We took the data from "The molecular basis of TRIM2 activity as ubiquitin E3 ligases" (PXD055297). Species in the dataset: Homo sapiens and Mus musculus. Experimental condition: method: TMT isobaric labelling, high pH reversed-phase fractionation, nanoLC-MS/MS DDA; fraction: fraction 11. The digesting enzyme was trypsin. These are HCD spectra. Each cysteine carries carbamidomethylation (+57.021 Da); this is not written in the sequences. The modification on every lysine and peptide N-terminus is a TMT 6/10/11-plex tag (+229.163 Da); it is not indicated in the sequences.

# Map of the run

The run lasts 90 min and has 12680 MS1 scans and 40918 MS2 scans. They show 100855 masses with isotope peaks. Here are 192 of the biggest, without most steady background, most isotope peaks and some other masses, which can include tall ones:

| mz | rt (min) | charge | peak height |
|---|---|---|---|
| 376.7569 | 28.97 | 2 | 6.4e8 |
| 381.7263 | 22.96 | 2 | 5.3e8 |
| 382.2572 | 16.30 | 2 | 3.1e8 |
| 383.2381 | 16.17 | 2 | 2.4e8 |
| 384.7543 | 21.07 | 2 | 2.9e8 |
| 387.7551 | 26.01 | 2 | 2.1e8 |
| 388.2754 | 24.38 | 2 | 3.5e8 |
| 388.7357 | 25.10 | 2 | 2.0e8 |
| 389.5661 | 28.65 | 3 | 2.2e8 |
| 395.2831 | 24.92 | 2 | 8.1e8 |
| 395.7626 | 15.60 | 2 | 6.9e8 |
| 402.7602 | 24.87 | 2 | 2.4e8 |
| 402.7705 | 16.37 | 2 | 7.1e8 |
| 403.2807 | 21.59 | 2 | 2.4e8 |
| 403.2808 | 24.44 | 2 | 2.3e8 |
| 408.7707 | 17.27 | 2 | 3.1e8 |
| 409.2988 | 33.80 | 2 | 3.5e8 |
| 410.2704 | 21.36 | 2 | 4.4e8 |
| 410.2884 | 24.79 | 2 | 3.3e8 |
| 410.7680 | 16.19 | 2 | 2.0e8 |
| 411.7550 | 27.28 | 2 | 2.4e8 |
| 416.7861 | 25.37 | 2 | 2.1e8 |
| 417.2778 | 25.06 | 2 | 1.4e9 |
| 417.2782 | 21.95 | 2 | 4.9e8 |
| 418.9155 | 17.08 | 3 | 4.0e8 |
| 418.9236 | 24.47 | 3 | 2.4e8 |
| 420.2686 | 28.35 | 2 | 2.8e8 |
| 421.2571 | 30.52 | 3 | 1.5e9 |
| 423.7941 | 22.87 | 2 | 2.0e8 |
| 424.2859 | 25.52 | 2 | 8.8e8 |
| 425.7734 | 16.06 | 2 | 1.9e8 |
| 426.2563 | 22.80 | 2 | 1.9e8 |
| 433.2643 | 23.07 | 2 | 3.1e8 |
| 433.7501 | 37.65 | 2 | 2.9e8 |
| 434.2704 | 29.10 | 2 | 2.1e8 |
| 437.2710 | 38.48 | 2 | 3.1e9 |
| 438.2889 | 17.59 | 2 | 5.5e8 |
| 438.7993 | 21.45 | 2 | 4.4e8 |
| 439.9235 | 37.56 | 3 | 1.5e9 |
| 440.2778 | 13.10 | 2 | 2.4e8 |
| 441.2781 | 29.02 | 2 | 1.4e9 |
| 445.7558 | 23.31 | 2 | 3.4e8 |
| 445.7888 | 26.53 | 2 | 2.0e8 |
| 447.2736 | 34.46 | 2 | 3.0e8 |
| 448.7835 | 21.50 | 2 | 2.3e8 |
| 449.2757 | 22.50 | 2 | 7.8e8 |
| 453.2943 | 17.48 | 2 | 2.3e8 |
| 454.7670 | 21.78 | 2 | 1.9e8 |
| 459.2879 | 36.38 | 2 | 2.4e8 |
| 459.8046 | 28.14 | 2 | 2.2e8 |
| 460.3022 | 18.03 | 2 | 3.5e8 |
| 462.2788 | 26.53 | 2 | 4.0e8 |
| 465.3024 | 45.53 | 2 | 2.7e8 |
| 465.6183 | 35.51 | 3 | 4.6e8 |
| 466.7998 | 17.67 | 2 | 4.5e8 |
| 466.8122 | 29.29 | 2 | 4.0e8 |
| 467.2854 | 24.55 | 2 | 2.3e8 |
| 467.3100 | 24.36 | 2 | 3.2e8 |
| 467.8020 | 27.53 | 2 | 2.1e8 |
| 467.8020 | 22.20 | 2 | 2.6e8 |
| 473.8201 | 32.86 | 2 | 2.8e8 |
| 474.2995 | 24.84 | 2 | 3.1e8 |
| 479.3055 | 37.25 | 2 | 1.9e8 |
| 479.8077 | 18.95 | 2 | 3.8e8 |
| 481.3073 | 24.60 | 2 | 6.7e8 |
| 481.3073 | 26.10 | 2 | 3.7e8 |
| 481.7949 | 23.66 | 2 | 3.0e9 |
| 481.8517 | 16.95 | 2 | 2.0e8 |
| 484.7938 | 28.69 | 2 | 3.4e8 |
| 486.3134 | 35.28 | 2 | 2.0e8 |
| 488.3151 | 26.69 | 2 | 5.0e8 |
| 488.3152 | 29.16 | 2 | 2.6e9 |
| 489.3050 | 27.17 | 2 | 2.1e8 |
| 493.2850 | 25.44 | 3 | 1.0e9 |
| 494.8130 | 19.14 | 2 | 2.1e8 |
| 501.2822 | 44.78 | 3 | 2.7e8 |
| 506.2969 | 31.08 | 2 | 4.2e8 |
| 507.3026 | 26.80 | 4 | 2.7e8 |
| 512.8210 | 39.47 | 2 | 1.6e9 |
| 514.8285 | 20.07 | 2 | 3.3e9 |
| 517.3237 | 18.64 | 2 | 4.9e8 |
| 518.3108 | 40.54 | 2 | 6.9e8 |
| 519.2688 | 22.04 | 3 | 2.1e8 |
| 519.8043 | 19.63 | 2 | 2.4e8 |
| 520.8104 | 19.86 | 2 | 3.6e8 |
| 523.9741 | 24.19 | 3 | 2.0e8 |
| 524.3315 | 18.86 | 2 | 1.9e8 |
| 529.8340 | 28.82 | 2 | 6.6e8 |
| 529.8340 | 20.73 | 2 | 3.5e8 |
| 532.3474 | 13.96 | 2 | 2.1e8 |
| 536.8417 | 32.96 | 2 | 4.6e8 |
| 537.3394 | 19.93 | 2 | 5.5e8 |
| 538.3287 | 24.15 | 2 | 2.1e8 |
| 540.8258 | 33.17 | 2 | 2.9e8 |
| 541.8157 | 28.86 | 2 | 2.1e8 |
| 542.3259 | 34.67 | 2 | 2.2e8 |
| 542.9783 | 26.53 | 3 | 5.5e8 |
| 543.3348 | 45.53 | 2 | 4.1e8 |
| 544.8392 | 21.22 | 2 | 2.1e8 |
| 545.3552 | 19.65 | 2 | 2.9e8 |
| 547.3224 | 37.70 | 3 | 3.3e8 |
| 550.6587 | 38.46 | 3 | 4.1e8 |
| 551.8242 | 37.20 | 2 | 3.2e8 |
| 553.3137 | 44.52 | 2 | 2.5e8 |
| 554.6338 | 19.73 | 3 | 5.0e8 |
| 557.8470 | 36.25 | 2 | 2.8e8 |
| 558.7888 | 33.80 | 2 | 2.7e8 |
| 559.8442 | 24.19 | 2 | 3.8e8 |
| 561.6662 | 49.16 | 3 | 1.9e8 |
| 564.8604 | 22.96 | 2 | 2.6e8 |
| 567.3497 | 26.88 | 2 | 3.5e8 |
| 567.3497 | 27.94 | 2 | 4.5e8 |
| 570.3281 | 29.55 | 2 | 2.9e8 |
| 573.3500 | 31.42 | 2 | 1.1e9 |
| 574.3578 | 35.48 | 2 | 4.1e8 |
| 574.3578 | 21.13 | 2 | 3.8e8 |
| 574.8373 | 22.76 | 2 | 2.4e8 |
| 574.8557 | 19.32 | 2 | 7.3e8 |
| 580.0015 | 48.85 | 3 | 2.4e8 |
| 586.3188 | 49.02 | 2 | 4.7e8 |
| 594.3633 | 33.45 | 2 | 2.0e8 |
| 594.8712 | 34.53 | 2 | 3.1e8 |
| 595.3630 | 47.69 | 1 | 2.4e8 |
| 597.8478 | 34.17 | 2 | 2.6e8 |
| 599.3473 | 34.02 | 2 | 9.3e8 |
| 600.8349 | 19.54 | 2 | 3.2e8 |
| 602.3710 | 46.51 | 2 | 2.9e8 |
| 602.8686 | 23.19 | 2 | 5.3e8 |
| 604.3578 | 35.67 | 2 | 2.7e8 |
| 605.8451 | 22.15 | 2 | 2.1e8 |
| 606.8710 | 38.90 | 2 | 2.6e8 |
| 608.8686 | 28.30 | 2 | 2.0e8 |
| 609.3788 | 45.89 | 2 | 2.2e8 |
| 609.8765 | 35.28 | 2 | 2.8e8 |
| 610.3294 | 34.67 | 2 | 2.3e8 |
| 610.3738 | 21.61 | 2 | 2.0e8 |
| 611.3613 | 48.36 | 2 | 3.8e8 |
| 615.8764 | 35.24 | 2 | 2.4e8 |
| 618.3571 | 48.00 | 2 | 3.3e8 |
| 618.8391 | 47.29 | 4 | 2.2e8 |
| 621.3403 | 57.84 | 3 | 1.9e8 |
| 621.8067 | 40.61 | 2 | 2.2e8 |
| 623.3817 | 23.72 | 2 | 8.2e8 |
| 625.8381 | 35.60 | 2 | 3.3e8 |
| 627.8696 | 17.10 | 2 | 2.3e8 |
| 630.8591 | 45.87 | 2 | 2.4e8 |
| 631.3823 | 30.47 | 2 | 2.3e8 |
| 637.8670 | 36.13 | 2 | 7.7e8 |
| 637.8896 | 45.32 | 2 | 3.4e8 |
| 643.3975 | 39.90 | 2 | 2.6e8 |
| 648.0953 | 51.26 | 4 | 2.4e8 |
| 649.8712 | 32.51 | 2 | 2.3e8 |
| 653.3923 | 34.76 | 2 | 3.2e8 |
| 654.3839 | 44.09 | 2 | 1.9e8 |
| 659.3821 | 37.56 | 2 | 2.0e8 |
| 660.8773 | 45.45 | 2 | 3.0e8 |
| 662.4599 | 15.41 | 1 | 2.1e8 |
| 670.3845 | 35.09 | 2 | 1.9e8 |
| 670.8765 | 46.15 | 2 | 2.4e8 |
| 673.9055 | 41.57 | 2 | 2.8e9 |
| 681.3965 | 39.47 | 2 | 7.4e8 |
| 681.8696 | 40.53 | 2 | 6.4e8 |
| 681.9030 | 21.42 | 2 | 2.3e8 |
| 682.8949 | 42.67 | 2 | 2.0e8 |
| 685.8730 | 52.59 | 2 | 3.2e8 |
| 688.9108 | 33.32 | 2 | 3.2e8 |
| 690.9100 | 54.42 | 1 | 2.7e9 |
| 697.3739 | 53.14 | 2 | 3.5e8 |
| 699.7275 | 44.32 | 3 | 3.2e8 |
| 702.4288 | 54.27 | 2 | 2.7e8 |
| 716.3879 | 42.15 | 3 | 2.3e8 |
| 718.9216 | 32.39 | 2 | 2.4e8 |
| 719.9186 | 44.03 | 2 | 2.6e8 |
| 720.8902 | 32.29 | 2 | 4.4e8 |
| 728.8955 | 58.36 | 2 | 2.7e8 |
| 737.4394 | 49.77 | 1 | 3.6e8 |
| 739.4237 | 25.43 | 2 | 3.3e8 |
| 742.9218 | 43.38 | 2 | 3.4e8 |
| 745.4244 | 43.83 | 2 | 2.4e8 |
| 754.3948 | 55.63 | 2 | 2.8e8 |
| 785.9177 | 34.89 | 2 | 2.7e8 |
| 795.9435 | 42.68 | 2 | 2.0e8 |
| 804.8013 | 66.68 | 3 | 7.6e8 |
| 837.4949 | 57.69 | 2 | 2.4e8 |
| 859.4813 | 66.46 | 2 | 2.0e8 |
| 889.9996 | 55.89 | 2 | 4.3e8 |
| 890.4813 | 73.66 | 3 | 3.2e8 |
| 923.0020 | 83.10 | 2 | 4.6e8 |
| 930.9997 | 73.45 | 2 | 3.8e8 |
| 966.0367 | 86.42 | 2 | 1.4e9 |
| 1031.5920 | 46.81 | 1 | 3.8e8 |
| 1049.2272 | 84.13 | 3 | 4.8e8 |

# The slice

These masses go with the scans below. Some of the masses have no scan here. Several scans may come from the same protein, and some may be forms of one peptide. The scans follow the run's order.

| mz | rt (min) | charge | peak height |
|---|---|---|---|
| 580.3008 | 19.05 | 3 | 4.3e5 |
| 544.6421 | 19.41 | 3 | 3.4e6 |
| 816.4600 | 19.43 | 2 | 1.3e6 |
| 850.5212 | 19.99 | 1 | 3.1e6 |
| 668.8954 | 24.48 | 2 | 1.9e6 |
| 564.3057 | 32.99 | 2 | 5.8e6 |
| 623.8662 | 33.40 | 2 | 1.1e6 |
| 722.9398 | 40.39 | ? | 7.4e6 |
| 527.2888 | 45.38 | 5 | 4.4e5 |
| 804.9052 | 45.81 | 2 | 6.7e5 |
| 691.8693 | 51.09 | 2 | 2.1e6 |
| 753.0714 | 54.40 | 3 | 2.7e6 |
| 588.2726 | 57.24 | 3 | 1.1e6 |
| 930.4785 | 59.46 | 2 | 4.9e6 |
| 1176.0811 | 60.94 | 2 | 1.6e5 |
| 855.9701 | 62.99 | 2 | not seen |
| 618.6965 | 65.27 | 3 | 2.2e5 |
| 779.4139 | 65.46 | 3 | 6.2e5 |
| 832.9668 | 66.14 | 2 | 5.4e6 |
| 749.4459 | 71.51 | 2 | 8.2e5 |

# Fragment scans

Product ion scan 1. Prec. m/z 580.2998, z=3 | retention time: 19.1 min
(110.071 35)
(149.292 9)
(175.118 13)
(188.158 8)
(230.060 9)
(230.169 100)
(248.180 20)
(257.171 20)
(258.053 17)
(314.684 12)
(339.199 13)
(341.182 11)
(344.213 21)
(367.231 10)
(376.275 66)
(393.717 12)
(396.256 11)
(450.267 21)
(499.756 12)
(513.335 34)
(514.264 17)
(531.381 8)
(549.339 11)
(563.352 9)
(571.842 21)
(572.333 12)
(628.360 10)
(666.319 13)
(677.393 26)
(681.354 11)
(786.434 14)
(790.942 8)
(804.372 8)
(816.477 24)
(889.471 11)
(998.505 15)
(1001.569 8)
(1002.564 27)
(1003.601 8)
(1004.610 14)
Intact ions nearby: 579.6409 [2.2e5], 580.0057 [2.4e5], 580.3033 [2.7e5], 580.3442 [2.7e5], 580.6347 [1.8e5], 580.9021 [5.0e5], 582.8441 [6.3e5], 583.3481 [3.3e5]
Top candidate: M(ox)HLNPDGTDHK
Match probability: 90%
Close rivals: none
Annotated peaks: 110.071: imm H | 230.169: intact tag | 257.171: y2^2 | 314.684: y3^2 | 376.275: y1 | 393.717: y5^2 | 450.267: b2-64 | 499.756: y7^2 | 513.335: y2 | 514.264: b2 | 563.352: b3-64 | 628.360: y3 | 677.393: b4-64 | 786.434: y5 | 889.471: b6-64 | 998.505: y7

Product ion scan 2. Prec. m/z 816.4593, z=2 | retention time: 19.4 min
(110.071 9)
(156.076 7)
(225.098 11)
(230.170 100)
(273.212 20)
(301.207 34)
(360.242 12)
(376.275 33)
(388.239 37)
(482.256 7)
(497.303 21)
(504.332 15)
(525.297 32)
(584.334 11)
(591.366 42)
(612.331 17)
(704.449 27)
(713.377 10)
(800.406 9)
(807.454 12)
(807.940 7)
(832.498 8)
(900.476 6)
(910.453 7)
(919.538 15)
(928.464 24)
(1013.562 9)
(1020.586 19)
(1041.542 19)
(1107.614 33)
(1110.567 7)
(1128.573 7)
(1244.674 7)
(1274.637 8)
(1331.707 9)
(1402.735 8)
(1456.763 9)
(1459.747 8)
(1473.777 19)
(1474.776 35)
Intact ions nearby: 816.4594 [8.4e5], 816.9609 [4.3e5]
Top candidate: ASHSTSQLSQK
Match probability: 99%
Close rivals: none
Annotated peaks: 110.071: imm H | 225.098: int. SH | 230.170: intact tag | 273.212: a1 | 301.207: b1 | 360.242: a2 | 376.275: y1 | 388.239: b2 | 497.303: a3 | 504.332: y2 | 525.297: b3 | 584.334: a4 | 591.366: y3 | 612.331: b4 | 704.449: y4 | 713.377: b5 | 800.406: b6 | 807.454: prec-18^2 | 807.940: prec-17^2 | 832.498: y5 | 900.476: a7 | 910.453: b7-18 | 919.538: y6 | 928.464: b7 | 1020.586: y7 | 1041.542: b8 | 1107.614: y8 | 1110.567: b9-18 | 1128.573: b9 | 1244.674: y9 | 1331.707: y10

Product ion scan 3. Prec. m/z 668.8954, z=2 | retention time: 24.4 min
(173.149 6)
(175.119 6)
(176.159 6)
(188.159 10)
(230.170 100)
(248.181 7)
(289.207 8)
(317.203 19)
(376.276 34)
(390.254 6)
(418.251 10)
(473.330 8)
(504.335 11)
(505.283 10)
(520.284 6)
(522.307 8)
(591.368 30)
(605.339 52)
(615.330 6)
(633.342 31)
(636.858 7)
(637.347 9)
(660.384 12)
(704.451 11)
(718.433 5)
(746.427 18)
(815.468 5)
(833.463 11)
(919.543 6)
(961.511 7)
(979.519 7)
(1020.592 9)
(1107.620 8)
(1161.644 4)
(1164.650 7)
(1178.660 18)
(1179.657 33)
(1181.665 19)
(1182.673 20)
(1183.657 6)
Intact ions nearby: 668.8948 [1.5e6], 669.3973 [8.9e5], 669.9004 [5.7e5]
Relative to scan 2, the neutral mass is about 295.13 Da lighter. Recurring here: that scan's y1, y2, y3, y4, y6 and y7. Moved by the same mass: that scan's b4 to 317.203 (b1 here), b5 to 418.251 (b2 here), b6 to 505.283 (b3 here), b7 to 633.342 (b4 here), b8 to 746.427 (b5 here).
Top candidate: STSQLSQK
Match probability: 99%
Close rivals: none
Annotated peaks: 230.170: intact tag | 289.207: a1 | 317.203: b1 | 376.276: y1 | 390.254: a2 | 418.251: b2 | 504.335: y2 | 505.283: b3 | 591.368: y3 | 615.330: b4-18 | 633.342: b4 | 660.384: prec-17^2 | 704.451: y4 | 718.433: a5 | 746.427: b5 | 833.463: b6 | 919.543: y6 | 961.511: b7 | 1020.592: y7

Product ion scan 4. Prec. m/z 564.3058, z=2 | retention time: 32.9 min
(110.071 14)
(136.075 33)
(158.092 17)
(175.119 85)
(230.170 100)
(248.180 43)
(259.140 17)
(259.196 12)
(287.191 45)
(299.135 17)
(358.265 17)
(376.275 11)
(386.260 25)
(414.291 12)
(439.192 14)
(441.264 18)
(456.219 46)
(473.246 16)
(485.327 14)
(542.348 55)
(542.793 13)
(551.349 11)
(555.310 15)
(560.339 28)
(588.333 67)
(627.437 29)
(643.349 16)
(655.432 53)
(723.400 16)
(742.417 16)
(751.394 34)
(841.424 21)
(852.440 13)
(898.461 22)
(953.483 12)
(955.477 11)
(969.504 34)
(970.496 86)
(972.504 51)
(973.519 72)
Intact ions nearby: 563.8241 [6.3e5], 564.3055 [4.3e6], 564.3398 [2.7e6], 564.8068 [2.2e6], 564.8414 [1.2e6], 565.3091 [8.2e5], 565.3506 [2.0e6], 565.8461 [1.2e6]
Top candidate: GPGFYTTR
Match probability: 99%
Close rivals: none
Annotated peaks: 136.075: imm Y | 158.092: y1-17 | 175.119: y1 | 230.170: intact tag | 259.140: y2-17 | 259.196: a1 | 287.191: b1 | 441.264: b3 | 560.339: a4 | 588.333: b4 | 723.400: a5 | 751.394: b5 | 841.424: y7 | 852.440: b6 | 953.483: b7

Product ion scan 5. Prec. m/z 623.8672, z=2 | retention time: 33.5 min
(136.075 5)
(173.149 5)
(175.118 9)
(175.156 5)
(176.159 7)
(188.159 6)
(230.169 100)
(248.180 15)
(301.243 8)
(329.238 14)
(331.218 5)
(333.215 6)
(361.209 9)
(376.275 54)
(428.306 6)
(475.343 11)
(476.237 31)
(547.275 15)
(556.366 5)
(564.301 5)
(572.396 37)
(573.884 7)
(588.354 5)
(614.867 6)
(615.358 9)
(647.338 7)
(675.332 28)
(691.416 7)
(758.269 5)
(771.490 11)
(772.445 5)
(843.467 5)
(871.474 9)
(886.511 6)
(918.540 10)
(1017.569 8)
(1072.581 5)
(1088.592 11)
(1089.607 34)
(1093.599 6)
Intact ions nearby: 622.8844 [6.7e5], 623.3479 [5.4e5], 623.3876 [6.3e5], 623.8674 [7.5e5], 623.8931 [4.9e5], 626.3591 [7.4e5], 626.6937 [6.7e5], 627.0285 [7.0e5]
Top candidate: MDAQPVK
Match probability: 99%
Close rivals: none
Annotated peaks: 230.169: intact tag | 333.215: a1 | 361.209: b1 | 376.275: y1 | 475.343: y2 | 476.237: b2 | 547.275: b3 | 572.396: y3 | 647.338: a4 | 675.332: b4 | 771.490: y5 | 886.511: y6

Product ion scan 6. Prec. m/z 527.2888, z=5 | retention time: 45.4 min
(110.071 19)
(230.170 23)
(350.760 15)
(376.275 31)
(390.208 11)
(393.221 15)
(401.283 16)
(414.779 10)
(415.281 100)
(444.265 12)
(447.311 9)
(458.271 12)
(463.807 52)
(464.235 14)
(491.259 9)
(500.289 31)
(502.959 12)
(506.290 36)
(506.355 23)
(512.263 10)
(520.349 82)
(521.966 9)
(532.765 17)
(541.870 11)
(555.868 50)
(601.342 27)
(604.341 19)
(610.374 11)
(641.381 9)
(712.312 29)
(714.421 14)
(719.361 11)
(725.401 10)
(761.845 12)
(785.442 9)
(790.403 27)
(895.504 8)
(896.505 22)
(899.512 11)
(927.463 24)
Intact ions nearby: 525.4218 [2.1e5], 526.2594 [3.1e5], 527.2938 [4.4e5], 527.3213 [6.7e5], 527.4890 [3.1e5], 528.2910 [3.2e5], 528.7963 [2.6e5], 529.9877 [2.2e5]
Top candidate: KLEPLAVDEDHHADLTQSR
Match probability: 99%
Close rivals: none
Annotated peaks: 110.071: imm H | 230.170: intact tag | 350.760: b2^2 | 390.208: y3 | 415.281: b3^2 | 463.807: b4^2 | 464.235: y8^2 | 491.259: y4 | 520.349: b5^2 | 532.765: y9^2 | 555.868: b6^2 | 604.341: y5 | 712.312: y12^2 | 719.361: y6 | 761.845: y13^2 | 790.403: y7 | 927.463: y8

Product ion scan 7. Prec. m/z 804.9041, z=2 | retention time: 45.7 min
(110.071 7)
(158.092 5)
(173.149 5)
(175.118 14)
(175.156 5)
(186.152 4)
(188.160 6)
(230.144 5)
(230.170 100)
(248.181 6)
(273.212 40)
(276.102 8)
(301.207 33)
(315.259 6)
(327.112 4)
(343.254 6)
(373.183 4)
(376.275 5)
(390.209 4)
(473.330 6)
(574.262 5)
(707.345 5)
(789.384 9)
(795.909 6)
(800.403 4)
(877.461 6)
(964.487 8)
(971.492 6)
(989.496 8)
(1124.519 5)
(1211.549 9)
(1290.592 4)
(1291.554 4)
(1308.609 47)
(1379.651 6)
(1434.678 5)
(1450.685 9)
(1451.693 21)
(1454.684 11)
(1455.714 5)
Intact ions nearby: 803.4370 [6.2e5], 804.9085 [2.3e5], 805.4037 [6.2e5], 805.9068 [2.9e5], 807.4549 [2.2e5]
Top candidate: APSCSGLSMVSGAR
Match probability: 99%
Close rivals: none
Annotated peaks: 158.092: y1-17 | 175.118: y1 | 230.170: intact tag | 273.212: a1 | 301.207: b1 | 373.183: y4-17 | 390.209: y4 | 707.345: y7 | 789.384: b6 | 795.909: prec-18^2 | 877.461: y9 | 964.487: y10 | 971.492: b8-18 | 989.496: b8 | 1124.519: y11 | 1211.549: y12 | 1290.592: y13-18 | 1291.554: y13-17 | 1308.609: y13 | 1434.678: b13

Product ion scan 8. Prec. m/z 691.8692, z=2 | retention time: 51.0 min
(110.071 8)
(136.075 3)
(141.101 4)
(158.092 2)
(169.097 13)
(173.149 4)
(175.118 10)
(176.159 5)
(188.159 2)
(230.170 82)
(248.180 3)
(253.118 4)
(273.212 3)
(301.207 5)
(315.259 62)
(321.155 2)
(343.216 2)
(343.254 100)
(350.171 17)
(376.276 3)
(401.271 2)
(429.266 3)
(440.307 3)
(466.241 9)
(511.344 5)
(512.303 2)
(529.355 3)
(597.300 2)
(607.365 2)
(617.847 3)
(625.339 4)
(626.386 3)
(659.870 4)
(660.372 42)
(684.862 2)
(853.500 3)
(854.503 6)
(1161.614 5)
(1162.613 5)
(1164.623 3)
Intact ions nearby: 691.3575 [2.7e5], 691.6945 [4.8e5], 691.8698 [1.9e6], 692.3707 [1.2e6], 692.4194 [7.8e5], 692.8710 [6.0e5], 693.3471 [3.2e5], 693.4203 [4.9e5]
Top candidate: AQM(ox)LLDQYR
Match probability: 90%
Close rivals: none
Annotated peaks: 136.075: imm Y | 158.092: y1-17 | 175.118: y1 | 230.170: intact tag | 273.212: a1 | 301.207: b1 | 321.155: y2-17 | 401.271: a2 | 429.266: b2 | 466.241: y3 | 512.303: b3-64 | 659.870: prec-64^2 | 853.500: b6-64

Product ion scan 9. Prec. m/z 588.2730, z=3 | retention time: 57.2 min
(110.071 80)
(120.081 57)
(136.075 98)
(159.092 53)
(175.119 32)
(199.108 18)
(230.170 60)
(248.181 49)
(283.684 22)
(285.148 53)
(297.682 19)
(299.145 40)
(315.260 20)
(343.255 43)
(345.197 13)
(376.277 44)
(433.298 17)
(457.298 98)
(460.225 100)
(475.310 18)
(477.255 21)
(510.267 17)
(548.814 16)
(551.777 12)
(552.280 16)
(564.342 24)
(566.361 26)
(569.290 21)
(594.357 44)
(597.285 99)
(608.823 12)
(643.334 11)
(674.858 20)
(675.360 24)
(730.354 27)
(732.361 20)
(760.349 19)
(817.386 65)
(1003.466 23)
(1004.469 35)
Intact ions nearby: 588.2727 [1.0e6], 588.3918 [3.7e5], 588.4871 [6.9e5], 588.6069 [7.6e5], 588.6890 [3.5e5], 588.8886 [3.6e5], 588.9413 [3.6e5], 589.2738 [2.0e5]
Top candidate: DDHYWSGYFTSR
Match probability: 99%
Close rivals: none
Annotated peaks: 110.071: imm H | 120.081: imm F | 136.075: imm Y | 159.092: imm W | 175.119: y1 | 230.170: intact tag | 299.145: b3^2 | 345.197: b1 | 460.225: b2 | 510.267: y4 | 569.290: a3 | 597.285: b3 | 730.354: y6 | 760.349: b4 | 817.386: y7 | 1003.466: y8

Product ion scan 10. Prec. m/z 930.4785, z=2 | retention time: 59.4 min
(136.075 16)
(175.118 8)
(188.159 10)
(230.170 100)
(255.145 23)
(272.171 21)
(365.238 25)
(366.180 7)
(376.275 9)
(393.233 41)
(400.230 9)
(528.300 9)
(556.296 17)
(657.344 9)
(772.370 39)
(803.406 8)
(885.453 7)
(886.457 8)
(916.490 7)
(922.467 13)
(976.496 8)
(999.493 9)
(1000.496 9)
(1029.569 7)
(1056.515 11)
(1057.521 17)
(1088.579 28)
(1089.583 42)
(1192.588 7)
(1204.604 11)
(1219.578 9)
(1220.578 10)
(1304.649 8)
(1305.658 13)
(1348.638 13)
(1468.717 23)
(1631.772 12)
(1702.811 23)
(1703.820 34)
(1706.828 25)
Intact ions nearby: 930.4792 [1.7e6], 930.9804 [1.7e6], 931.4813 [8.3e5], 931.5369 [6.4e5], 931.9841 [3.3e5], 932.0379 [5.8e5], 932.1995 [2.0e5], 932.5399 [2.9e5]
Top candidate: YYTDLNGYQIQPR
Match probability: 99%
Close rivals: none
Annotated peaks: 136.075: imm Y | 175.118: y1 | 230.170: intact tag | 255.145: y2-17 | 272.171: y2 | 365.238: a1 | 393.233: b1 | 400.230: y3 | 528.300: a2 | 556.296: b2 | 657.344: b3 | 772.370: b4 | 885.453: b5 | 886.457: b5+i | 999.493: b6 | 1000.496: b6+i | 1056.515: b7 | 1088.579: y9 | 1219.578: b8 | 1220.578: b8+i | 1304.649: y11 | 1305.658: y11+i

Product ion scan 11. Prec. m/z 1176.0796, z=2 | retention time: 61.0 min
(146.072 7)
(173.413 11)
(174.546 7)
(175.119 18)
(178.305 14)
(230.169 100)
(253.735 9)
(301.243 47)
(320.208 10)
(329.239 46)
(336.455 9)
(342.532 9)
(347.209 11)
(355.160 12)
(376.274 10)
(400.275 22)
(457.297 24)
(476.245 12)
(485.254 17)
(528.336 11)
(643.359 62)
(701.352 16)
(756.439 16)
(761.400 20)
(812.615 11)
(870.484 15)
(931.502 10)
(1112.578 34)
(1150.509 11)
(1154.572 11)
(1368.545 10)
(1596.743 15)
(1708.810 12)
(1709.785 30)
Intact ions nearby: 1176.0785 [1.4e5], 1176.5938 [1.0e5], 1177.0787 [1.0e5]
Top candidate: VAGADINMLSSCTTPQEATR
Match probability: 99%
Close rivals: none
Annotated peaks: 175.119: y1 | 230.169: intact tag | 301.243: a1 | 329.239: b1 | 347.209: y3 | 355.160: int. PQE | 400.275: b2 | 457.297: b3 | 476.245: y4 | 528.336: b4 | 643.359: b5 | 701.352: y6 | 756.439: b6 | 870.484: b7 | 1150.509: y10 | 1708.810: y15

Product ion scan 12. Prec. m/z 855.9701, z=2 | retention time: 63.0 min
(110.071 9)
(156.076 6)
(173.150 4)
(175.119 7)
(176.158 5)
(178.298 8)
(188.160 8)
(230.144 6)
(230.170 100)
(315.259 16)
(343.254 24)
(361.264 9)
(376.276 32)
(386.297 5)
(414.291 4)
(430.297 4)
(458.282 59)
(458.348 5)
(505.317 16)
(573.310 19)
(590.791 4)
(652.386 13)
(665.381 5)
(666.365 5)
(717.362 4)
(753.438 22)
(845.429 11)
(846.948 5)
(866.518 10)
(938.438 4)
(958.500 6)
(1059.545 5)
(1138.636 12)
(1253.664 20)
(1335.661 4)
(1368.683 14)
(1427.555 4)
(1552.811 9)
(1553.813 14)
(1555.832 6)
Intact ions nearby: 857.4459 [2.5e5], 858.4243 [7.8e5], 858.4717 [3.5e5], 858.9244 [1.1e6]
Top candidate: LN(deam)DGSQITFEK
Match probability: 99%
Close rivals: none
Annotated peaks: 230.170: intact tag | 315.259: a1 | 343.254: b1 | 376.276: y1 | 458.282: b2 | 505.317: y2 | 573.310: b3 | 652.386: y3 | 717.362: b5 | 753.438: y4 | 845.429: b6 | 866.518: y5 | 958.500: b7 | 1059.545: b8 | 1138.636: y8 | 1253.664: y9 | 1335.661: b10 | 1368.683: y10

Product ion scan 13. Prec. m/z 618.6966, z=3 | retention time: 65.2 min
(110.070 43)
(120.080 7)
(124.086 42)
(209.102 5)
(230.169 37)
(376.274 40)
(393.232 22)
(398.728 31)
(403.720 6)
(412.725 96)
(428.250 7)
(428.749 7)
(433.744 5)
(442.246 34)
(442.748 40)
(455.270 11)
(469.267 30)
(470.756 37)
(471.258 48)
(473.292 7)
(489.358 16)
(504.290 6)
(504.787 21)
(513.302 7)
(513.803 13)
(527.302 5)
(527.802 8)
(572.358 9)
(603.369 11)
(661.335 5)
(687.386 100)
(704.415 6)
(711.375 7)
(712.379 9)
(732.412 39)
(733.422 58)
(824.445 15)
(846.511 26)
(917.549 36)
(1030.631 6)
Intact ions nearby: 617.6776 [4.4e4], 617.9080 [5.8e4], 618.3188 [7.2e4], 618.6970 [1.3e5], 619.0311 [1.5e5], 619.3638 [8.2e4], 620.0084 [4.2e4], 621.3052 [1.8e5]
Top candidate: SVGVDHLALDEIK
Match probability: 99%
Close rivals: none
Annotated peaks: 110.070: imm H | 230.169: intact tag | 376.274: y1 | 403.720: b6-18^2 | 412.725: b6^2 | 469.267: b7^2 | 473.292: b3 | 489.358: y2 | 504.787: b8^2 | 572.358: b4 | 687.386: b5 | 733.422: y4 | 824.445: b6 | 846.511: y5 | 917.549: y6 | 1030.631: y7

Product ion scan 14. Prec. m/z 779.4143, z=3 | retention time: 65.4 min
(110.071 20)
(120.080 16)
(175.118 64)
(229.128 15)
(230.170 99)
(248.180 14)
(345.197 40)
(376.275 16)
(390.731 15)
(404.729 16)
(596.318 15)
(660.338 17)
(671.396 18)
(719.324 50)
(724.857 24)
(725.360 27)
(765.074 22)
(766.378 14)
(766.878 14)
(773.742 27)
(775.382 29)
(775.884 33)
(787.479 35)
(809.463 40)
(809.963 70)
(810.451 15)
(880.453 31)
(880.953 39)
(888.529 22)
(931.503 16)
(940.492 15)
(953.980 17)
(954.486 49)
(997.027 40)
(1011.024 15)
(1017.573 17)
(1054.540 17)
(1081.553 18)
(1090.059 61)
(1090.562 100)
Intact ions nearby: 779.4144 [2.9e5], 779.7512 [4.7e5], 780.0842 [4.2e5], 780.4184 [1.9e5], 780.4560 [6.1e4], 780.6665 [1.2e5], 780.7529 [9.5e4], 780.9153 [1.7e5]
Top candidate: DMQDNKEETPLFLAAR
Match probability: 99%
Close rivals: none
Annotated peaks: 120.080: imm F | 175.118: y1 | 229.128: y2-17 | 230.170: intact tag | 345.197: b1 | 660.338: b7^2 | 719.324: b4 | 724.857: b8^2 | 725.360: b8^2+i | 766.378: b9-18^2 | 766.878: b9-17^2 | 773.742: prec-17^3 | 775.382: b9^2 | 775.884: b9^2+i | 787.479: y7 | 809.463: y12^2 | 809.963: y12^2+i | 880.453: b11^2 | 880.953: b11^2+i | 888.529: y8 | 953.980: b12^2 | 1017.573: y9 | 1081.553: b15^2

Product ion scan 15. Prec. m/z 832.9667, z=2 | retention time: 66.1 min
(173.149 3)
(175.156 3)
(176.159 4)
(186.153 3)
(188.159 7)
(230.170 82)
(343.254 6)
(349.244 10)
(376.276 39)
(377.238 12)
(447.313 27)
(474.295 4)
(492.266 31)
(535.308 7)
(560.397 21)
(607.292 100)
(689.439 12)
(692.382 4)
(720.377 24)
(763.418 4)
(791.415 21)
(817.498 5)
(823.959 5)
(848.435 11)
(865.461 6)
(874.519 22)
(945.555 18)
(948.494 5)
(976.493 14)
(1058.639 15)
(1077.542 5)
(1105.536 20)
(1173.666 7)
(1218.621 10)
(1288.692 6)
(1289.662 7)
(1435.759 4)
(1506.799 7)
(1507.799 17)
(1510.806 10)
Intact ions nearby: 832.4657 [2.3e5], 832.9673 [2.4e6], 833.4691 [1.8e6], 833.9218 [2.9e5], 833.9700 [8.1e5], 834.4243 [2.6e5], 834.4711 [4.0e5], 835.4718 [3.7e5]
Top candidate: FDDIAGQELAK
Match probability: 99%
Close rivals: none
Annotated peaks: 230.170: intact tag | 349.244: a1 | 376.276: y1 | 377.238: b1 | 447.313: y2 | 492.266: b2 | 560.397: y3 | 607.292: b3 | 689.439: y4 | 692.382: a4 | 720.377: b4 | 763.418: a5 | 791.415: b5 | 817.498: y5 | 823.959: prec-18^2 | 848.435: b6 | 874.519: y6 | 945.555: y7 | 948.494: a7 | 976.493: b7 | 1058.639: y8 | 1077.542: a8 | 1105.536: b8 | 1173.666: y9 | 1218.621: b9 | 1288.692: y10 | 1289.662: b10

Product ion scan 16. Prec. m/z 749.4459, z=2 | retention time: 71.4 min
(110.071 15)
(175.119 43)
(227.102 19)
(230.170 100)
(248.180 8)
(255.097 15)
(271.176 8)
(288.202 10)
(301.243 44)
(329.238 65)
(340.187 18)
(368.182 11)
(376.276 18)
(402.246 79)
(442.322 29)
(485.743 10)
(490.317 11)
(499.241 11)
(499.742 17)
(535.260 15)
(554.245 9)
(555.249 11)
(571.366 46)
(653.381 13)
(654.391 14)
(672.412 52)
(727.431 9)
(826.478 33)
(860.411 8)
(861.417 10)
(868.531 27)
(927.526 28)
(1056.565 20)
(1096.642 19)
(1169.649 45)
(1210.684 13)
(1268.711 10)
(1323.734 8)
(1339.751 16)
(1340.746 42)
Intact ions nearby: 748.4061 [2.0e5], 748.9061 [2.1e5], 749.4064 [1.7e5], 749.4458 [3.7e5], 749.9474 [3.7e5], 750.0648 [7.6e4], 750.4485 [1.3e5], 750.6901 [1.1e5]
Top candidate: VLETPVIDNIR
Match probability: 99%
Close rivals: none
Annotated peaks: 175.119: y1 | 230.170: intact tag | 271.176: y2-17 | 288.202: y2 | 301.243: a1 | 329.238: b1 | 402.246: y3 | 442.322: b2 | 571.366: b3 | 672.412: b4 | 826.478: y7 | 868.531: b6 | 927.526: y8 | 1056.565: y9 | 1096.642: b8 | 1169.649: y10 | 1210.684: b9

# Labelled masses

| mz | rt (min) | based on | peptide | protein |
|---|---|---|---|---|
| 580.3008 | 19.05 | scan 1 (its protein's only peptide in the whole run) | M(ox)HLNPDGTDHK | NOL4 (rests on one peptide) |
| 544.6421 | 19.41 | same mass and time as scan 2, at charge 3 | ASHSTSQLSQK | Wdr37 |
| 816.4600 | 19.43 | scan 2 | ASHSTSQLSQK | Wdr37 |
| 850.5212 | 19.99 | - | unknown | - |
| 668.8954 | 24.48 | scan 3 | STSQLSQK | Wdr37 |
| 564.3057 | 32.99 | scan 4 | GPGFYTTR | Hadha |
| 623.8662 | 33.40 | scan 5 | MDAQPVK | Dhps |
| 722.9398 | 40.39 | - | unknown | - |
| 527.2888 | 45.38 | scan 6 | KLEPLAVDEDHHADLTQSR | Dhps |
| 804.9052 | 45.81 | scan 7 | APSCSGLSMVSGAR | Spast |
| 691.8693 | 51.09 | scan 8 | AQM(ox)LLDQYR | Man2a1 |
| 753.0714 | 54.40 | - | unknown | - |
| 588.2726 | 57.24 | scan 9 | DDHYWSGYFTSR | Man2a1 |
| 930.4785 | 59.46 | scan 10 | YYTDLNGYQIQPR | Man2a1 |
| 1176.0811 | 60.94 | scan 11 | VAGADINMLSSCTTPQEATR | Hadha |
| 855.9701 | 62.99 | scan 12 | LN(deam)DGSQITFEK | Aifm1 |
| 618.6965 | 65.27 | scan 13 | SVGVDHLALDEIK | Grhpr |
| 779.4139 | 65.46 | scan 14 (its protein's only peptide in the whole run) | DMQDNKEETPLFLAAR | Notch2 (rests on one peptide) |
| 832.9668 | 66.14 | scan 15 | FDDIAGQELAK | Spast |
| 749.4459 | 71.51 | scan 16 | VLETPVIDNIR | Tmem94 |

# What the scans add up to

- Scans 2 and 3: 2 peptides of WD repeat-containing protein 37 (Wdr37, Q8CBE3). These scans cover residues 111-121 of its 496 residues.
- Scans 4 and 11: 2 peptides of Trifunctional enzyme subunit alpha, mitochondrial (Hadha, Q8BMS1). These scans cover residues 99-118 and 542-549 of its 763 residues.
- Scans 5 and 6: 2 peptides of Deoxyhypusine synthase (Dhps, Q3TXU5). These scans cover residues 73-91 and 332-338 of its 369 residues.
- Scans 7 and 15: 2 peptides of Spastin (Spast, Q9QYY8). These scans cover residues 264-277 and 339-349 of its 614 residues.
- Scans 8, 9 and 10: 3 peptides of Alpha-mannosidase 2 (Man2a1, P27046). These scans cover residues 399-407, 499-510 and 893-905 of its 1150 residues.